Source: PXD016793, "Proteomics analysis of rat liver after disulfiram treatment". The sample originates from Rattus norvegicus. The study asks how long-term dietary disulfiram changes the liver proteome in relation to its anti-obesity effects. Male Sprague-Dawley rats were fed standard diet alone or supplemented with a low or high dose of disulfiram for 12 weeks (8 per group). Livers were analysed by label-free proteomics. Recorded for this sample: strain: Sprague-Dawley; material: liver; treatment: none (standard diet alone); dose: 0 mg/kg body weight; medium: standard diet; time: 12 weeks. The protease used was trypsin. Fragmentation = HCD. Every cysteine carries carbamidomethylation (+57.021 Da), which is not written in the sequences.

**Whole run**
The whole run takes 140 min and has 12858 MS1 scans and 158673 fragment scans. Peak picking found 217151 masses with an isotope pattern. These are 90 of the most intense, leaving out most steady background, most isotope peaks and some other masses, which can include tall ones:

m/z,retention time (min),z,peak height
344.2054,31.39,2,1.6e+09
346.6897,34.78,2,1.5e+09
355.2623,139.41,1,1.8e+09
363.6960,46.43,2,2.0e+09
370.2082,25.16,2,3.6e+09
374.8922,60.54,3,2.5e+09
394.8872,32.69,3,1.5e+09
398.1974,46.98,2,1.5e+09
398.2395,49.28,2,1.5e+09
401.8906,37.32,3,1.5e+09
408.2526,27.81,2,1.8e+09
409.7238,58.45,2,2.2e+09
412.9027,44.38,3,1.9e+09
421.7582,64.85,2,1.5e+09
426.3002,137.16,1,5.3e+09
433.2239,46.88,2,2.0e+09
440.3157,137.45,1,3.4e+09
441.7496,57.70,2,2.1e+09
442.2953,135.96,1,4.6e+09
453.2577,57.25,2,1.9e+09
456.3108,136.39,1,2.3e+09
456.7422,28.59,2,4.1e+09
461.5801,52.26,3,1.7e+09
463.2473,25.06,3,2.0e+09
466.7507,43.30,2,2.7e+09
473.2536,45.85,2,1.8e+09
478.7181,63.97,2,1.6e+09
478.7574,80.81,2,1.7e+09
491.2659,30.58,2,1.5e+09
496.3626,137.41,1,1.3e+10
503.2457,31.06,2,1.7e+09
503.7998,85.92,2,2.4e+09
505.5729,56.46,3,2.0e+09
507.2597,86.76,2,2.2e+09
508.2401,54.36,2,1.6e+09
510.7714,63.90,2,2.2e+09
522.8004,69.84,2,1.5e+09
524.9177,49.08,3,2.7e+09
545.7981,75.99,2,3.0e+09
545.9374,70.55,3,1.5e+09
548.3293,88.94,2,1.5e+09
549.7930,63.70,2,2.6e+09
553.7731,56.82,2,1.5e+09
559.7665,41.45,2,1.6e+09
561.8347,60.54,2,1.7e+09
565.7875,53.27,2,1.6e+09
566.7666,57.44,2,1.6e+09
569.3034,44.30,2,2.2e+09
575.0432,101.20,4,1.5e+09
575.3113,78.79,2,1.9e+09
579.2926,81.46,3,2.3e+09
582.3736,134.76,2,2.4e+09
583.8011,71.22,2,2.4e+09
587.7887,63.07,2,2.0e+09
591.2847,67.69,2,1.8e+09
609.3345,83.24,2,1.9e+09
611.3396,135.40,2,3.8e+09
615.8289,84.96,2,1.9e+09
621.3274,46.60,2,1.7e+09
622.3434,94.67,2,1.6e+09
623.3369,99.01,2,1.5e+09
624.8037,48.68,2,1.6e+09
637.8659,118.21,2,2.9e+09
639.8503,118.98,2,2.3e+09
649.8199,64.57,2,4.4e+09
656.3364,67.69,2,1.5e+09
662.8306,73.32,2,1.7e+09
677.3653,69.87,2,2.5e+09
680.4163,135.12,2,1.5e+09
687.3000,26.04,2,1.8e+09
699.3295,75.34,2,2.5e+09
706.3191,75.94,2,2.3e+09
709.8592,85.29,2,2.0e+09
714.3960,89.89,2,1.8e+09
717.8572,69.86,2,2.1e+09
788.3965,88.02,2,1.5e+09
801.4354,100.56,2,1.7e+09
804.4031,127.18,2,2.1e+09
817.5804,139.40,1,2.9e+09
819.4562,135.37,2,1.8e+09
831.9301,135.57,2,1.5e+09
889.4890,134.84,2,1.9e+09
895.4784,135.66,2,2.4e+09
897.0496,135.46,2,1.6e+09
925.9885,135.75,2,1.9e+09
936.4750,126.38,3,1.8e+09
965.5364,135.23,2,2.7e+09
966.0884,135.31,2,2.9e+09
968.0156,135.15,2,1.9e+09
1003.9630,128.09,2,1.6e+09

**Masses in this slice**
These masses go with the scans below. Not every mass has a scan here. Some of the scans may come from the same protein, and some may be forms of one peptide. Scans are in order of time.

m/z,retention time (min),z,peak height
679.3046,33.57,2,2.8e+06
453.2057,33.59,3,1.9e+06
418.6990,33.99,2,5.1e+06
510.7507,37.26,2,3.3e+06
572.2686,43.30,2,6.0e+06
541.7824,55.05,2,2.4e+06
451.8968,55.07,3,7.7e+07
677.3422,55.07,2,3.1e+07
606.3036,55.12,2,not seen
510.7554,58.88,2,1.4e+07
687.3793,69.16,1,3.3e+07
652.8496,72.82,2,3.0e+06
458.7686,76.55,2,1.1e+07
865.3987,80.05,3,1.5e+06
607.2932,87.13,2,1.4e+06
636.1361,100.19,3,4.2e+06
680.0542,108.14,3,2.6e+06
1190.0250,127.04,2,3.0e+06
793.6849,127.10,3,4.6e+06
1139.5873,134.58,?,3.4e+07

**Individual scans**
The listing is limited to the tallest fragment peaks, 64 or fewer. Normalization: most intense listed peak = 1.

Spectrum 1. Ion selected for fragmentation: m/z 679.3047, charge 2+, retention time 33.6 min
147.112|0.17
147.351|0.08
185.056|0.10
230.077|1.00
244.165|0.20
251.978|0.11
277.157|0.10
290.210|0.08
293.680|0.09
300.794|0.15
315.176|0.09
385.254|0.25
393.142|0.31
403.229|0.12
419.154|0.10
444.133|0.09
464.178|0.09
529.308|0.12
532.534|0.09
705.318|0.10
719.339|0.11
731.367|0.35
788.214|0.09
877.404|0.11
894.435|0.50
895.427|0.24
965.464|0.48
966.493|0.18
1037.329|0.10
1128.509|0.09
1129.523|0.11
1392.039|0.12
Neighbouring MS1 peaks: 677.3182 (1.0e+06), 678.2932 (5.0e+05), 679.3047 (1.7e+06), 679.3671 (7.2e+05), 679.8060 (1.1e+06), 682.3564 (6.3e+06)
Fragment assignments:
  147.112 y1
  230.077 b2
  393.142 b3
  464.178 b4
  529.308 y4
  731.367 y6
  877.404 y7-17
  894.435 y7
  965.464 y8
ID: DNYAYSDRPEK (0.99)
From: Protein transport protein sec16 (Sec16a, A0A8I5ZTA3)

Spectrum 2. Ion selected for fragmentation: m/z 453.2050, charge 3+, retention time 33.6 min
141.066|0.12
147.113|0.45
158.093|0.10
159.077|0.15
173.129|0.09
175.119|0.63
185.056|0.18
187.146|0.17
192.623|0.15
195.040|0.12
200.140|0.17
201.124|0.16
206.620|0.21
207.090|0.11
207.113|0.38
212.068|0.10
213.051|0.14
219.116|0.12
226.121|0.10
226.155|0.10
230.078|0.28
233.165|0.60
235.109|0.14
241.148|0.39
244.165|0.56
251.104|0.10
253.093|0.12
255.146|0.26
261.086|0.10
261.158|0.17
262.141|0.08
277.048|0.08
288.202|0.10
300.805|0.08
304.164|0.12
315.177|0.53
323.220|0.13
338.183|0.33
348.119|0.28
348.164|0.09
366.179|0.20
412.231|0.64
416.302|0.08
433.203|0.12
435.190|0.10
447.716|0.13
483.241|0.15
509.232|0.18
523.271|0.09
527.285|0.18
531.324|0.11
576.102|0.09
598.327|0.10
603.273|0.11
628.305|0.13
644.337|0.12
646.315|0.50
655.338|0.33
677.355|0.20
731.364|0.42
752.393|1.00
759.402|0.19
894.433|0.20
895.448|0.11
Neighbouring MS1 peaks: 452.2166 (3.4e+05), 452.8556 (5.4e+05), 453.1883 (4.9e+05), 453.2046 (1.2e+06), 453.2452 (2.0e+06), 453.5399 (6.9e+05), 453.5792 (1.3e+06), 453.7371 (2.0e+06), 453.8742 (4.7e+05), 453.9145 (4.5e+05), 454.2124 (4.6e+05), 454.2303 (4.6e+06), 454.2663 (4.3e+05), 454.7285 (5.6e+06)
The same neutral mass as scan 1, in a different charge state and at about the same time. Recurring here: scan 1's b2, y1, y6 and y7.
Fragment assignments:
  147.113 y1
  212.068 b2-18
  213.051 b2-17
  230.078 b2
  447.716 y7^2+
  483.241 y8^2+
  644.337 y5
  731.364 y6
  894.433 y7
ID: DNYAYSDRPEK (0.85); else another sequence or form (0.15)
From: Protein transport protein sec16 (Sec16a, A0A8I5ZTA3)

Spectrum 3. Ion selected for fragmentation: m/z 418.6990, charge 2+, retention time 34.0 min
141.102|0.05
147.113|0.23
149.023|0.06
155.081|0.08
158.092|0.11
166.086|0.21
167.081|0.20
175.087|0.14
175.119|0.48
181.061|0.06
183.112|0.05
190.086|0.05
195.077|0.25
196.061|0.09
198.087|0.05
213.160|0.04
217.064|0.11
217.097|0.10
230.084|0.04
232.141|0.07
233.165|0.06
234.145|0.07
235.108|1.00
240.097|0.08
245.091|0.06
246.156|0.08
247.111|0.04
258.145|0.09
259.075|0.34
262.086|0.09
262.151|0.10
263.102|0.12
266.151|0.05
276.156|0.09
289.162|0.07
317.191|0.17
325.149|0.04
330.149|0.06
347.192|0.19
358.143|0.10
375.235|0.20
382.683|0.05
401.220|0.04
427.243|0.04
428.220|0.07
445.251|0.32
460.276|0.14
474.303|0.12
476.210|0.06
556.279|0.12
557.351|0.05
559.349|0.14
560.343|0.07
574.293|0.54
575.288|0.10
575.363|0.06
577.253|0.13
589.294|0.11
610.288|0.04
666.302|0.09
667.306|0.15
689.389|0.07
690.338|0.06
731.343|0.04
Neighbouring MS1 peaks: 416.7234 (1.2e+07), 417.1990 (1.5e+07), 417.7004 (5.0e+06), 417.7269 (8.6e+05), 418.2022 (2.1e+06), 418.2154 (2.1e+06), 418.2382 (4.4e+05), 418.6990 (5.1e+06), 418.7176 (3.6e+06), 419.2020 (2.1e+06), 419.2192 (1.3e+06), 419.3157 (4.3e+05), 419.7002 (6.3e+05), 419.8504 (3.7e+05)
Fragment assignments:
  158.092 y1-17
  175.119 y1
  235.108 a2
  245.091 b2-18
  246.156 y2
  263.102 b2
  317.191 y3
  427.243 y4-18
  428.220 y4-17
  445.251 y4
  476.210 internal FEQA
  556.279 y5-18
  574.293 y5
ID: DFEQAAR (0.98)
From: Tetratricopeptide repeat protein 36 (Ttc36, Q66H45)

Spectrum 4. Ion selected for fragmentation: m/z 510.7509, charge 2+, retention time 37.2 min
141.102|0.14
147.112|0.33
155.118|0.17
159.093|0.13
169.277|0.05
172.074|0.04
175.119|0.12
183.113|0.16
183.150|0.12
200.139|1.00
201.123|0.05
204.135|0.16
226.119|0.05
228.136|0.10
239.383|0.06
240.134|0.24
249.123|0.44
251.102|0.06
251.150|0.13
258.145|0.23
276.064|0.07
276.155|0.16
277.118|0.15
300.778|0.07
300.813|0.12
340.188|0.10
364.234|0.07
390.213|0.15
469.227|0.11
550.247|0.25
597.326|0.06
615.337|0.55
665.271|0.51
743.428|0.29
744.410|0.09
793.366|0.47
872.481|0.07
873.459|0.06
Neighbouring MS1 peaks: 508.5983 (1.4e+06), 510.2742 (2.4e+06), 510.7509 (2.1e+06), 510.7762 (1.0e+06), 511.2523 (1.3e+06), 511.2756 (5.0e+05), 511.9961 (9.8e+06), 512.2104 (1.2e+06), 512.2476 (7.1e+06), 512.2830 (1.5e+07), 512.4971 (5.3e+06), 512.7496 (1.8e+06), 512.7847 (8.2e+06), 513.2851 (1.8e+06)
Fragment assignments: none
ID: unassigned

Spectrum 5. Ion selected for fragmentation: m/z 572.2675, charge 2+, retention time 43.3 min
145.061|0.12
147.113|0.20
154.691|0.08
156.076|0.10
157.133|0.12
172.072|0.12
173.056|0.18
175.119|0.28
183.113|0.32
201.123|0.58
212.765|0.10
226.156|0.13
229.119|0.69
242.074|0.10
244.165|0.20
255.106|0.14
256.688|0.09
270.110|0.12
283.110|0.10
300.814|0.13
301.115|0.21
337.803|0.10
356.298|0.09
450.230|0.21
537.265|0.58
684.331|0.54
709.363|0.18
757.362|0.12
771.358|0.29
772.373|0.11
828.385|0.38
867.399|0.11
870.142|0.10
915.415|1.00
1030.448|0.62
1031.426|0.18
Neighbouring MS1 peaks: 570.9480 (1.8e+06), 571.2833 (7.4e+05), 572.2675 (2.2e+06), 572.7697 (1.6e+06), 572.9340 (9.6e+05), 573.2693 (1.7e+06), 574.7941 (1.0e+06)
Fragment assignments:
  145.061 internal SG
  175.119 y1
  201.123 a2
  229.119 b2
  450.230 y4
  537.265 y5
  684.331 y6
  771.358 y7
  828.385 y8
  915.415 y9
  1030.448 y10
ID: LDSGSFSSTSR (0.99)
From: Protein transport protein sec16 (Sec16a, A0A8I5ZTA3)

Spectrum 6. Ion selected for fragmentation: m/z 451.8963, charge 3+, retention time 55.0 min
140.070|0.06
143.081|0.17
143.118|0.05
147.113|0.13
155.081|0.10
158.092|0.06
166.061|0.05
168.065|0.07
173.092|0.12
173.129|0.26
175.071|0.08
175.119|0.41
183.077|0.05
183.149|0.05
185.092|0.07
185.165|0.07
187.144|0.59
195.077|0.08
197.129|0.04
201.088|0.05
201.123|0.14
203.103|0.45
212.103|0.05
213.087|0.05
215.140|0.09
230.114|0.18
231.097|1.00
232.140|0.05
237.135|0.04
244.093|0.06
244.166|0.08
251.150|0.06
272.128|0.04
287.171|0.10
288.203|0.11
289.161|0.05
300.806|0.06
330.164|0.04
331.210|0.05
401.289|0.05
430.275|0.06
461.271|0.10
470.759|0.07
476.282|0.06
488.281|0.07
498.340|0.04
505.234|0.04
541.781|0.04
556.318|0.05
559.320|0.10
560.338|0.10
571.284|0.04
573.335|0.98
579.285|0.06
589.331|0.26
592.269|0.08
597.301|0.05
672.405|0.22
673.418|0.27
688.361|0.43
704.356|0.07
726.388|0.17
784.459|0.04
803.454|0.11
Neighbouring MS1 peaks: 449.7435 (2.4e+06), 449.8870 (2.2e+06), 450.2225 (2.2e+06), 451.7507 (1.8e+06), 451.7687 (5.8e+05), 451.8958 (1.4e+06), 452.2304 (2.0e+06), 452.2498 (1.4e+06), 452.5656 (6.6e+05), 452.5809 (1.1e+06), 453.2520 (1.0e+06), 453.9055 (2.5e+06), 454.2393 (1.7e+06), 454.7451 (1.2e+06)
Fragment assignments:
  143.081 b2
  158.092 y1-17
  175.119 y1
  272.128 b3
  488.281 y4
  541.781 y10^2+
  589.331 y5
  597.301 y11-18^2+
  726.388 y6
ID: AAEAGDLHTALER (0.90)
From: Tetratricopeptide repeat protein 36 (Ttc36, Q66H45)

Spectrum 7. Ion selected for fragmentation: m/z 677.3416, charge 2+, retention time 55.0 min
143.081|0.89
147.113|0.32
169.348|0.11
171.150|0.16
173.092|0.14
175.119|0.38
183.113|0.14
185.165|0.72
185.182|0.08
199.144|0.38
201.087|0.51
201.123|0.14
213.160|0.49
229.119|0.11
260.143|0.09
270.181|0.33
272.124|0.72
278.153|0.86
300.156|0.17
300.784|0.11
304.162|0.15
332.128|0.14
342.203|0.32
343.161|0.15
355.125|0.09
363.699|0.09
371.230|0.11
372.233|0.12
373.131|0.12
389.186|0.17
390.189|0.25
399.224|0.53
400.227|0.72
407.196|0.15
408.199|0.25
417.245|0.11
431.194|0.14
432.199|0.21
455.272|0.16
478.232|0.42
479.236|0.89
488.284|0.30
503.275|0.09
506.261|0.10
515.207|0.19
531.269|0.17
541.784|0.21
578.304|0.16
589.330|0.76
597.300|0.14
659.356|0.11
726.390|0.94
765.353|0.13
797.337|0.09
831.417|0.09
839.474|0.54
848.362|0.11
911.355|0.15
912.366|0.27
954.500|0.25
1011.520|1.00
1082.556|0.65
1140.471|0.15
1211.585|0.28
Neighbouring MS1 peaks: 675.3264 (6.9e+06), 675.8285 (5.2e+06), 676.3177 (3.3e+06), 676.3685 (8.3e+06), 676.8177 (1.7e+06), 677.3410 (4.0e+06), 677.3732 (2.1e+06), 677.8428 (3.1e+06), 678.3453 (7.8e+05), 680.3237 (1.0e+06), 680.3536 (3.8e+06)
Same neutral mass as scan 6, in a different charge state and at about the same time. Recurring here: scan 6's b2, b3, y1, y4, y5, y6 and y10^2+.
Fragment assignments:
  143.081 b2
  173.092 internal TA
  175.119 y1
  201.087 internal AE
  201.123 internal DL-28
  229.119 internal DL
  272.124 b3
  304.162 y2
  343.161 b4
  363.699 y6^2+
  417.245 y3
  488.284 y4
  506.261 y9^2+
  515.207 b6
  541.784 y10^2+
  589.330 y5
  597.300 y11-18^2+
  726.390 y6
  765.353 b8
  839.474 y7
  954.500 y8
  1011.520 y9
  1082.556 y10
ID: AAEAGDLHTALER (0.99)
From: Tetratricopeptide repeat protein 36 (Ttc36, Q66H45)

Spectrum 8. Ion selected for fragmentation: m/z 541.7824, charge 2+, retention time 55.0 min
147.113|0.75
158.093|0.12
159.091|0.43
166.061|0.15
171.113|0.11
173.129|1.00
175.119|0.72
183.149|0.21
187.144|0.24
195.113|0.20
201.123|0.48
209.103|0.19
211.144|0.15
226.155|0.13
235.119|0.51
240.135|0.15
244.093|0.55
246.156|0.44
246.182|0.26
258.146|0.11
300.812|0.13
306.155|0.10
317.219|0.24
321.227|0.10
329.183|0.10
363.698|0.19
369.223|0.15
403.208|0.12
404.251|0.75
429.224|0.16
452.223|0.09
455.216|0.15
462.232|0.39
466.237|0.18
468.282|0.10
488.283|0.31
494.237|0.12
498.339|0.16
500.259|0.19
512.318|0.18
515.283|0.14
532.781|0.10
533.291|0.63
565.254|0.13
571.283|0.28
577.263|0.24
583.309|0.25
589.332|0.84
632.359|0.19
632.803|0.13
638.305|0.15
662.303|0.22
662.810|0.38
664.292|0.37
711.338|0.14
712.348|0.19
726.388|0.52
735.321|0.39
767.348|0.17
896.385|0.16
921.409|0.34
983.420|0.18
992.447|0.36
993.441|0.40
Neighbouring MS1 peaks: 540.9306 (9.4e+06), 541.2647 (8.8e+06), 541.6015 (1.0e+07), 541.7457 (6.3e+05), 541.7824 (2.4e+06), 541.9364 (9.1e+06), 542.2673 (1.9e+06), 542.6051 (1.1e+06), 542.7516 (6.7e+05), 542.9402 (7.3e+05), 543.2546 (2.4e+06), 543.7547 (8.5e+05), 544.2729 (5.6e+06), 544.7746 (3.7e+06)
Compared with scan 6, this peptide measures about 271.12 Da lighter. The peaks in common include scan 6's y1, y4, y5 and y6.
Fragment assignments:
  158.093 y1-17
  175.119 y1
  244.093 b3
  363.698 y6^2+
  488.283 y4
  494.237 b5
  532.781 precursor-18^2+
  589.332 y5
  726.388 y6
ID: AGDLHTALER (0.99)
From: Tetratricopeptide repeat protein 36 (Ttc36, Q66H45)

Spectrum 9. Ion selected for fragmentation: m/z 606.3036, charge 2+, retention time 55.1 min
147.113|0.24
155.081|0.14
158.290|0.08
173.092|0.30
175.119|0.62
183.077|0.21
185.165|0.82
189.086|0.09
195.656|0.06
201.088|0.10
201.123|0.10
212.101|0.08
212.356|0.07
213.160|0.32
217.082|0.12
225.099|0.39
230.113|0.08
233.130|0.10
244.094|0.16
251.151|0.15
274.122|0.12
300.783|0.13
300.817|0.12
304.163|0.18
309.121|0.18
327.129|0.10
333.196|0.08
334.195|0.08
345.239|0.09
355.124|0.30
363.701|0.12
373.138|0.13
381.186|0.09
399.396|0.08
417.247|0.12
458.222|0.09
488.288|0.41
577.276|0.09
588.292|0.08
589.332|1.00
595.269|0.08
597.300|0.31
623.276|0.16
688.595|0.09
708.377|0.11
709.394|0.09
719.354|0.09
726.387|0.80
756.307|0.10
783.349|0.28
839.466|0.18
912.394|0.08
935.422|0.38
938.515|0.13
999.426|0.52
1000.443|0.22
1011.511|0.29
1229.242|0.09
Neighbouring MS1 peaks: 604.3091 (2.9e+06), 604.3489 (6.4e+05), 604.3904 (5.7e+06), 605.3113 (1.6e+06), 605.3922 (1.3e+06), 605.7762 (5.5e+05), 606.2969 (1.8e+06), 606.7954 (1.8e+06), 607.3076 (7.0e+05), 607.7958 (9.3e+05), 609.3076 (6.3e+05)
Relative to scan 8, this peptide measures about 129.04 Da heavier. The peaks in common include that scan's y1, y4, y5, y6 and y6^2+. Shifted by that mass: that scan's b3 to 373.138 (b4 here), b5 to 623.276 (b6 here).
Fragment assignments:
  173.092 a2
  175.119 y1
  183.077 b2-18
  201.088 b2
  230.113 a3
  244.094 internal AGD
  251.151 internal LH
  304.163 y2
  355.124 b4-18
  363.701 y6^2+
  373.138 b4
  417.247 y3
  488.288 y4
  589.332 y5
  597.300 precursor-18^2+
  623.276 b6
  708.377 y6-18
  726.387 y6
  839.466 y7
  1011.511 y9
ID: EAGDLHTALER (0.99)
From: Tetratricopeptide repeat protein 36 (Ttc36, Q66H45)

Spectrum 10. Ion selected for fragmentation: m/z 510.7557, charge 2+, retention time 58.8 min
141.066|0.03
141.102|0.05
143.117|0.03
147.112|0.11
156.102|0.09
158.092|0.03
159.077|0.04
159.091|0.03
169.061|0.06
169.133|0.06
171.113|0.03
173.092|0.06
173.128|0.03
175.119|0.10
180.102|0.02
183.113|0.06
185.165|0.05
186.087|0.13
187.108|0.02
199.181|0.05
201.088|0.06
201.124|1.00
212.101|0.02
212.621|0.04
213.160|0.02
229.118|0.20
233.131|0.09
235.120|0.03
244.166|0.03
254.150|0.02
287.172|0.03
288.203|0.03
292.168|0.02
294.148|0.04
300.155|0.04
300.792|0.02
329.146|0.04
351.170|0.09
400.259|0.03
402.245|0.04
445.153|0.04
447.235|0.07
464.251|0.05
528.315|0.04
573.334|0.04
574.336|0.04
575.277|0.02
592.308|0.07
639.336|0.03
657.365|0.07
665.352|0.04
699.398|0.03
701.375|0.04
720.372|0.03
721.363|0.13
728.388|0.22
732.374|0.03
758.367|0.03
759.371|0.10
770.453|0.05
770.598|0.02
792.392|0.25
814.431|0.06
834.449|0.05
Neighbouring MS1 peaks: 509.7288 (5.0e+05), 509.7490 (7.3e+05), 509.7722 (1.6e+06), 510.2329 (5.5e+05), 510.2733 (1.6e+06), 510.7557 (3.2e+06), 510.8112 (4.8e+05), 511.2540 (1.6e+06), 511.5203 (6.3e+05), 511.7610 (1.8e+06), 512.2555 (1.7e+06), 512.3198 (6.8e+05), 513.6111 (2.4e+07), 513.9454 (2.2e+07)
Fragment assignments:
  143.117 internal LG-28
  147.112 y1
  171.113 internal LG
  173.092 internal AE-28
  201.088 internal AE
  201.124 a2
  229.118 b2
  287.172 y3-64
  294.148 y2
  300.155 b3
  329.146 internal AEQ
  351.170 y3
  464.251 y4
  528.315 y5-64
  592.308 y5
  728.388 y7-64
  792.392 y7
ID: DIAEQLGM[+15.9949]K (0.99)
From: NADH dehydrogenase [ubiquinone] 1 alpha subcomplex subunit 10, mitochondrial (Ndufa10, Q561S0)

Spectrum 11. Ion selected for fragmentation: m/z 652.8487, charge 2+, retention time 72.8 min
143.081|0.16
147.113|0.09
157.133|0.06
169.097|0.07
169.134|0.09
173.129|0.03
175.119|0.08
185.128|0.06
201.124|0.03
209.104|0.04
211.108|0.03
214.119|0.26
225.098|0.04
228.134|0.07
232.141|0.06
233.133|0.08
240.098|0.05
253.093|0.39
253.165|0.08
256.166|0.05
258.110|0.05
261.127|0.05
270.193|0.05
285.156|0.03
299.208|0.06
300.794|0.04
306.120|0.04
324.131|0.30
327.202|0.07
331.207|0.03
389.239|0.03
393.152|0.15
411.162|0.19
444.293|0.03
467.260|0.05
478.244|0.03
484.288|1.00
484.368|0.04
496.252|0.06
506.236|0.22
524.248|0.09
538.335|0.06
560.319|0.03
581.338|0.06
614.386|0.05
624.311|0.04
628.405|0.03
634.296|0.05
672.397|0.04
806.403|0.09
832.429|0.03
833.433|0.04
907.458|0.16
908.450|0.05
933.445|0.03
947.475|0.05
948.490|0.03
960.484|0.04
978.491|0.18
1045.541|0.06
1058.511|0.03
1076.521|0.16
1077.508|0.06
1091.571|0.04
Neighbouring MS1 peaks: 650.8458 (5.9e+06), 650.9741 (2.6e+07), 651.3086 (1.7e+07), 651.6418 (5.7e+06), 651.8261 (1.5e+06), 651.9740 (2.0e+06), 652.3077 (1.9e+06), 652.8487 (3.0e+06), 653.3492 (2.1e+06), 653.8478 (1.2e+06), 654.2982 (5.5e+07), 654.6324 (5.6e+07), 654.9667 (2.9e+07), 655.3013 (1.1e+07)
Fragment assignments:
  143.081 b2
  147.113 y1
  214.119 b3
  299.208 a4
  327.202 b4
  389.239 y3
  806.403 y7
  907.458 y8
  960.484 y9-18
  978.491 y9
  1091.571 y10
ID: AAALATGCTVEIK (0.99)
From: Xaa-Arg dipeptidase (Pm20d2, D4AAB5)

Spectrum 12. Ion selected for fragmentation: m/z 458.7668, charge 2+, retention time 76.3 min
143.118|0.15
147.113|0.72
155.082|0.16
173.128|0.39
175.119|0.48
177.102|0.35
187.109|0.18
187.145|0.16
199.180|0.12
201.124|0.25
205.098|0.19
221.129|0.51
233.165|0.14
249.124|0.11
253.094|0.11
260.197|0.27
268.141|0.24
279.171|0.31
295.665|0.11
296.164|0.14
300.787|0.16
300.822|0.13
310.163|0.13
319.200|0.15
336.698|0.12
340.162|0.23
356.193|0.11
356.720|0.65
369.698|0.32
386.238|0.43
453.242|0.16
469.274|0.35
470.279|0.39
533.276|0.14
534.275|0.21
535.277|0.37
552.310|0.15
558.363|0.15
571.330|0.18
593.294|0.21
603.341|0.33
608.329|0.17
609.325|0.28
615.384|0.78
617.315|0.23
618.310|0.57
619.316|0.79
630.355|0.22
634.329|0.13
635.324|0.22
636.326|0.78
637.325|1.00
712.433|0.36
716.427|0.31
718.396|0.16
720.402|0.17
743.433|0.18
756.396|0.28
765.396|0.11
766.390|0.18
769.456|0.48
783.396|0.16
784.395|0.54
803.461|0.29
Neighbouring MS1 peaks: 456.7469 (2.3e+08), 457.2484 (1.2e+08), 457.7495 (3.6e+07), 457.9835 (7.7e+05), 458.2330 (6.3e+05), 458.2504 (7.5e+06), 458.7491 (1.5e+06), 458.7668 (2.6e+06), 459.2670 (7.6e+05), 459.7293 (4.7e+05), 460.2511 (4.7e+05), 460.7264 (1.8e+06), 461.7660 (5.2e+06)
Fragment assignments:
  147.113 y1
  177.102 a2
  205.098 b2
  260.197 y2
  340.162 internal PGGQ
  356.193 internal GGQL
  356.720 y7^2+
  453.242 internal PGGQL
  558.363 y5
  615.384 y6
  712.433 y7
  769.456 y8
ID: FGPGGQLLK (0.99)
From: Protein transport protein sec16 (Sec16a, A0A8I5ZTA3)

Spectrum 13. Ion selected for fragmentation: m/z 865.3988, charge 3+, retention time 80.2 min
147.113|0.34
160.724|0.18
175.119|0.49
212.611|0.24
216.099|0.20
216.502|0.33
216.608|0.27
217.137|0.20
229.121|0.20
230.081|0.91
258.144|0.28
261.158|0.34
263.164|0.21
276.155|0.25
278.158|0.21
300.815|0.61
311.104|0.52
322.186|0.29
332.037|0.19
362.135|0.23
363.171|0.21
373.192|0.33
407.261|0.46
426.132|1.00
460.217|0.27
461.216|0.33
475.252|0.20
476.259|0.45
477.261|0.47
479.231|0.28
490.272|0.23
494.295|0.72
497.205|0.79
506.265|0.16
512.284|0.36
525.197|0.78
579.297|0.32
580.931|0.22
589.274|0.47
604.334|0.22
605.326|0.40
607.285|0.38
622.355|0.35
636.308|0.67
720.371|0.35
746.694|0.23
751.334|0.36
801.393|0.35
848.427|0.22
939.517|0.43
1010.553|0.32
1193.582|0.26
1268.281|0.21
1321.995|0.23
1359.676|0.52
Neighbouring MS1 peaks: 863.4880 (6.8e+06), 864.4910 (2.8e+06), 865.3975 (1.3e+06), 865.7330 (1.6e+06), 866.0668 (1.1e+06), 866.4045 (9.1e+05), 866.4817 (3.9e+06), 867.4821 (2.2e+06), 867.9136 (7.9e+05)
Fragment assignments:
  147.113 y1
  258.144 y2-18
  276.155 y2
  311.104 b2
  322.186 internal ALH
  362.135 b3-64
  426.132 b3
  497.205 a4
  512.284 y4
  525.197 b4
  939.517 y9
  1010.553 y10
  1359.676 y13
ID: YM[+15.9949]DVPENNQQGYEAGSVALHVEK (0.90)
From: dipeptidyl-peptidase IV (Dpp9, A0A8I6GBE0)

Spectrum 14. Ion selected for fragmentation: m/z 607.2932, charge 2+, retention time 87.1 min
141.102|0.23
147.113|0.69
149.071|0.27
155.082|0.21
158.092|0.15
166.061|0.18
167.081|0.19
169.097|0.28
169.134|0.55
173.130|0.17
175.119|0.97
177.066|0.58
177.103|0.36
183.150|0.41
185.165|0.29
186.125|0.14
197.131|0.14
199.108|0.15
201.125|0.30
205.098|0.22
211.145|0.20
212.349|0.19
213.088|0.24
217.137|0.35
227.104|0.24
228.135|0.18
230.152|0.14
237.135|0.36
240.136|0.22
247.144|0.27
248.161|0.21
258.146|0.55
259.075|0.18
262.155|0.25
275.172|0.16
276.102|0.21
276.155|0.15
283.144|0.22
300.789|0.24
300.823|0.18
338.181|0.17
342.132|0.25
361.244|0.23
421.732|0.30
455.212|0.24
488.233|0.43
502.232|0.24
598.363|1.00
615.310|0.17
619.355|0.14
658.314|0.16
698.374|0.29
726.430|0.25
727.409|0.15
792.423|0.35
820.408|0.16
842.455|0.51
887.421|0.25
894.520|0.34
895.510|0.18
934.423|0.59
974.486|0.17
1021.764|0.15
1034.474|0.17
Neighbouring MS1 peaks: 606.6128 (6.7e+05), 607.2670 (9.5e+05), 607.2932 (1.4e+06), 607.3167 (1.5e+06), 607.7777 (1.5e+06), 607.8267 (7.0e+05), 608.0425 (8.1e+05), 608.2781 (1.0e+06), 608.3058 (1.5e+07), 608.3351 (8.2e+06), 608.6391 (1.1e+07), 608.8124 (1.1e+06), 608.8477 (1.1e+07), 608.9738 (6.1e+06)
Fragment assignments: none
ID: not identified

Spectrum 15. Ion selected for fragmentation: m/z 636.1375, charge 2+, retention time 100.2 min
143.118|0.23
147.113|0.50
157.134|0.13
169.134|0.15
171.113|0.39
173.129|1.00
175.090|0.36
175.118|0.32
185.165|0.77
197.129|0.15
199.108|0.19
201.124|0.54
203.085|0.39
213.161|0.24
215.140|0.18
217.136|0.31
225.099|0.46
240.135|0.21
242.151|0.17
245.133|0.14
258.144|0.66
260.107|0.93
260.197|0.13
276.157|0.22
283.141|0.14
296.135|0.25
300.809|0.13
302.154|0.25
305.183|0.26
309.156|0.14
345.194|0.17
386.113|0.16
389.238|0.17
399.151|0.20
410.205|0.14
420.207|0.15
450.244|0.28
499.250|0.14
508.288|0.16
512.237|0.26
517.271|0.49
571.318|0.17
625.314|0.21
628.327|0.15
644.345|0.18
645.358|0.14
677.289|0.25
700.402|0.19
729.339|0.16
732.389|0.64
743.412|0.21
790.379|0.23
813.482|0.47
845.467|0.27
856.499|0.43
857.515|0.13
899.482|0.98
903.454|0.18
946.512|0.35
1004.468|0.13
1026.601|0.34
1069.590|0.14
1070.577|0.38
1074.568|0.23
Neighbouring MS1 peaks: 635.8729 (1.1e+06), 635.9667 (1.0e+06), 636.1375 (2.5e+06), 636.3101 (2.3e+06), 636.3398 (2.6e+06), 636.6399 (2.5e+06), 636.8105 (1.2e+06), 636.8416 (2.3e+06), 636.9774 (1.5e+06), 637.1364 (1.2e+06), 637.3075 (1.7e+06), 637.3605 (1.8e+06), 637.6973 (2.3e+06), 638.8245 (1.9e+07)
Fragment assignments: none
ID: unidentified
Several fragments fit a peptide of similar m/z: DLKQEDFQLLCPDGTK, 3+, precursor 636.31. Ions: y1 147.113, y3 305.183, y4 420.207, y6 677.289, b6 729.339, y7 790.379, y8 903.454, b8 1004.468

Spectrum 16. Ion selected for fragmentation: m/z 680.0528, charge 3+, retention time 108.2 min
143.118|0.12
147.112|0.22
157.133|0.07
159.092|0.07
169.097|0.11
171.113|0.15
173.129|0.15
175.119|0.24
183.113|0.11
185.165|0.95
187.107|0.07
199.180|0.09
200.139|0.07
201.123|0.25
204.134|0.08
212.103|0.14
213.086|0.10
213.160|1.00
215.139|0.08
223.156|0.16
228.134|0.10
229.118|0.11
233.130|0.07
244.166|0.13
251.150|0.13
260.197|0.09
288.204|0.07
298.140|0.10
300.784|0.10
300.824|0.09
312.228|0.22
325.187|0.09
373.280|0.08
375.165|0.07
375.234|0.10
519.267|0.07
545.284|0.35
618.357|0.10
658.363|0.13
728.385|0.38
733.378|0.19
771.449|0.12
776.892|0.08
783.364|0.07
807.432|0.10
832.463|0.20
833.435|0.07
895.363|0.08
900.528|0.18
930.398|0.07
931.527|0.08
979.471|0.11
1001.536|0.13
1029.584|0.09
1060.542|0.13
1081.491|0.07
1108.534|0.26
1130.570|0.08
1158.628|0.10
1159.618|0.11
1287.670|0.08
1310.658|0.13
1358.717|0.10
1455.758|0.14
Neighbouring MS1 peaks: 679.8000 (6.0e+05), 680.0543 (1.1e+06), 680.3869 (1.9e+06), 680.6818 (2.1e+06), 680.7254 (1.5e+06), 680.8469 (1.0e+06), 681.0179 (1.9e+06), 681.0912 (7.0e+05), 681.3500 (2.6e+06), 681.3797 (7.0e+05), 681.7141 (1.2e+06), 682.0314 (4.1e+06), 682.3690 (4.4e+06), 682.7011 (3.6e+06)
Fragment assignments:
  147.112 y1
  185.165 a2
  213.160 b2
  260.197 y2
  298.140 internal PAE
  312.228 b3
  373.280 y3
  728.385 y14^2+
  807.432 y16^2+
  833.435 b17^2+
  1029.584 y10
  1158.628 y11
  1287.670 y12
  1358.717 y13
  1455.758 y14
ID: VIVLGTPAEEEGGGKIDLIK (0.99)
From: Xaa-Arg dipeptidase (Pm20d2, D4AAB5)

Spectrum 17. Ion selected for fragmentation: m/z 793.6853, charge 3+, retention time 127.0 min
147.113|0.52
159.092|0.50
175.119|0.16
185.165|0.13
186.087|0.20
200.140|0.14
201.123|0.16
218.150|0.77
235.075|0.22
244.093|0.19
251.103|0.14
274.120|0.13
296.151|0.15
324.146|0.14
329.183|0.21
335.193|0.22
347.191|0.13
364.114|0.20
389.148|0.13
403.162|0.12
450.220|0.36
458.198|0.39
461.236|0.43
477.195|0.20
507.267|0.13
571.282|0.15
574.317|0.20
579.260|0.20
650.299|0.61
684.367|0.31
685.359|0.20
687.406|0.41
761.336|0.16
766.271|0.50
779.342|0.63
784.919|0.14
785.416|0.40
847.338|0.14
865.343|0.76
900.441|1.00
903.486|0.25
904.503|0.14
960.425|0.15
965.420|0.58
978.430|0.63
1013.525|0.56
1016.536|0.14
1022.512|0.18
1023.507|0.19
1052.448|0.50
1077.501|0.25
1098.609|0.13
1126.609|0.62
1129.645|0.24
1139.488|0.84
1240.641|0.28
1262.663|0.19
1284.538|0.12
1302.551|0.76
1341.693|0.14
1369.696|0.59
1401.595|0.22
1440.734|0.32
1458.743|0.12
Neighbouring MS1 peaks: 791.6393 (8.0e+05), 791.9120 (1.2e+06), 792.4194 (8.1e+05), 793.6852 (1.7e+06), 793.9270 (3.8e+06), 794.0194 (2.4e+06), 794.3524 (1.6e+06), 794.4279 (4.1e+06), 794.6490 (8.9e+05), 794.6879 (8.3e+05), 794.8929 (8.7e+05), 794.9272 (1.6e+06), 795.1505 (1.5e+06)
Fragment assignments:
  147.113 y1
  159.092 y3-18^2+
  235.075 b2
  251.103 internal YS
  274.120 internal IC
  335.193 y3
  364.114 b3
  389.148 internal CEV
  403.162 internal EIC
  450.220 y4
  477.195 b4
  579.260 y5
  650.299 y6
  761.336 y7-18
  766.271 b6
  779.342 y7
  847.338 b7-18
  865.343 b7
  960.425 b8-18
  965.420 y8
  978.430 b8
  1052.448 y9
  1077.501 b9
  1139.488 y10
  1284.538 y11-18
  1302.551 y11
ID: M[+15.9949]SEICEVLVYSSWEAEDSTK (0.99)
From: NADH dehydrogenase [ubiquinone] 1 alpha subcomplex subunit 10, mitochondrial (Ndufa10, Q561S0)

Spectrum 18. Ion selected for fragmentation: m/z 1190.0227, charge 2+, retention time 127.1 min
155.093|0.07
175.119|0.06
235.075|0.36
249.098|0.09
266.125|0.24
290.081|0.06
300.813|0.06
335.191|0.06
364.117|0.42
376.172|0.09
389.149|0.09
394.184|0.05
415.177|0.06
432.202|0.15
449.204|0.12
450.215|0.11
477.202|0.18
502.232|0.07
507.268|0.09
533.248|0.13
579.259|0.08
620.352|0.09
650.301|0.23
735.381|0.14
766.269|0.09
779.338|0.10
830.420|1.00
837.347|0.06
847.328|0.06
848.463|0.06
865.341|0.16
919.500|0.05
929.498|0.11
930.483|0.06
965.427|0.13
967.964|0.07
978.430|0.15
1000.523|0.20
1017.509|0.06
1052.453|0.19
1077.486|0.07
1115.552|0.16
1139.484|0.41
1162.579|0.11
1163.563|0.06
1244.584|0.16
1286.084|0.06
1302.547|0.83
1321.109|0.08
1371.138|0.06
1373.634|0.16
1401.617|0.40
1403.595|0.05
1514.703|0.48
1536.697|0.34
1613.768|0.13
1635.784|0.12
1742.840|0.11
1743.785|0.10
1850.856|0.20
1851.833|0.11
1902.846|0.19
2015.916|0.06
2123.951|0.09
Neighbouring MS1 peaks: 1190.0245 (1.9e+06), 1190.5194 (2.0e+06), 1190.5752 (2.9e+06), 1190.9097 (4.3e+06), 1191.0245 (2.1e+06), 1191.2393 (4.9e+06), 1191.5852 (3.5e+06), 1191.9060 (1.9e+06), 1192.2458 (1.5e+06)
Same neutral mass as scan 17, in a different charge state and at about the same time. The peaks in common include scan 17's y4, y5, y6, y7, y8, y9, y10 and y11.
Fragment assignments:
  235.075 b2
  290.081 internal CE
  335.191 y3
  364.117 b3
  389.149 internal CEV
  432.202 y4-18
  449.204 a4
  450.215 y4
  477.202 b4
  502.232 internal ICEV
  579.259 y5
  650.301 y6
  766.269 b6
  779.338 y7
  837.347 a7
  847.328 b7-18
  865.341 b7
  965.427 y8
  978.430 b8
  1052.453 y9
  1077.486 b9
  1139.484 y10
  1302.547 y11
  1401.617 y12
  1514.703 y13
  1613.768 y14
  1742.840 y15
  1902.846 y16
  2015.916 y17
ID: M[+15.9949]SEICEVLVYSSWEAEDSTK (0.99)
From: NADH dehydrogenase [ubiquinone] 1 alpha subcomplex subunit 10, mitochondrial (Ndufa10, Q561S0)
Probable second peptide in the scan: HQQLLDLAQDHFSSVSQVYEEDAVPSITPCR, 3+, precursor 1190.57. Ions: y1 175.119, b2 266.125, b3 394.184, b4 507.268, y4 533.248, b5 620.352, b6 735.381, y7 830.420, b7 848.463, b8 919.500, y9 1000.523, y10 1115.552, b10 1162.579, y12 1373.634, y13 1536.697, y16 1850.856

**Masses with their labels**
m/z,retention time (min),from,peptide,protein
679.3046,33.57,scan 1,DNYAYSDRPEK,Sec16a
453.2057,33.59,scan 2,DNYAYSDRPEK,Sec16a
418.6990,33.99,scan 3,DFEQAAR,Ttc36
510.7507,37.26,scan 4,unlabelled,-
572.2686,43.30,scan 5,LDSGSFSSTSR,Sec16a
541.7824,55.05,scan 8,AGDLHTALER,Ttc36
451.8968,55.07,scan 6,AAEAGDLHTALER,Ttc36
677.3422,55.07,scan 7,AAEAGDLHTALER,Ttc36
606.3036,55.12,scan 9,EAGDLHTALER,Ttc36
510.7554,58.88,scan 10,DIAEQLGM[+15.9949]K,Ndufa10
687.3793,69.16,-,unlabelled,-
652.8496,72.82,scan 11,AAALATGCTVEIK,Pm20d2
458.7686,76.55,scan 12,FGPGGQLLK,Sec16a
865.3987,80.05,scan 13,YM[+15.9949]DVPENNQQGYEAGSVALHVEK,Dpp9
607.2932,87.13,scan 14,unlabelled,-
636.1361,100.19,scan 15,unlabelled,-
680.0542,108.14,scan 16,VIVLGTPAEEEGGGKIDLIK,Pm20d2
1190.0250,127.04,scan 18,M[+15.9949]SEICEVLVYSSWEAEDSTK,Ndufa10
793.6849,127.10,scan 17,M[+15.9949]SEICEVLVYSSWEAEDSTK,Ndufa10
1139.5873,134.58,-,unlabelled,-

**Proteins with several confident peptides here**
- Scans 1, 2, 5 and 12: 3 peptides of Protein transport protein sec16 (Sec16a, A0A8I5ZTA3). These scans cover residues 391-401, 1306-1316 and 1457-1465 of its 2366 residues.
- Scans 3, 6, 7, 8 and 9: 4 peptides of Tetratricopeptide repeat protein 36 (Ttc36, Q66H45). These scans cover residues 58-70 and 142-148 of its 186 residues.
- Scans 10, 17 and 18: 2 peptides of NADH dehydrogenase [ubiquinone] 1 alpha subcomplex subunit 10, mitochondrial (Ndufa10, Q561S0). These scans cover residues 76-84 and 249-268 of its 355 residues.
- Scans 11 and 16: 2 peptides of Xaa-Arg dipeptidase (Pm20d2, D4AAB5). These scans cover residues 151-170 and 291-303 of its 431 residues.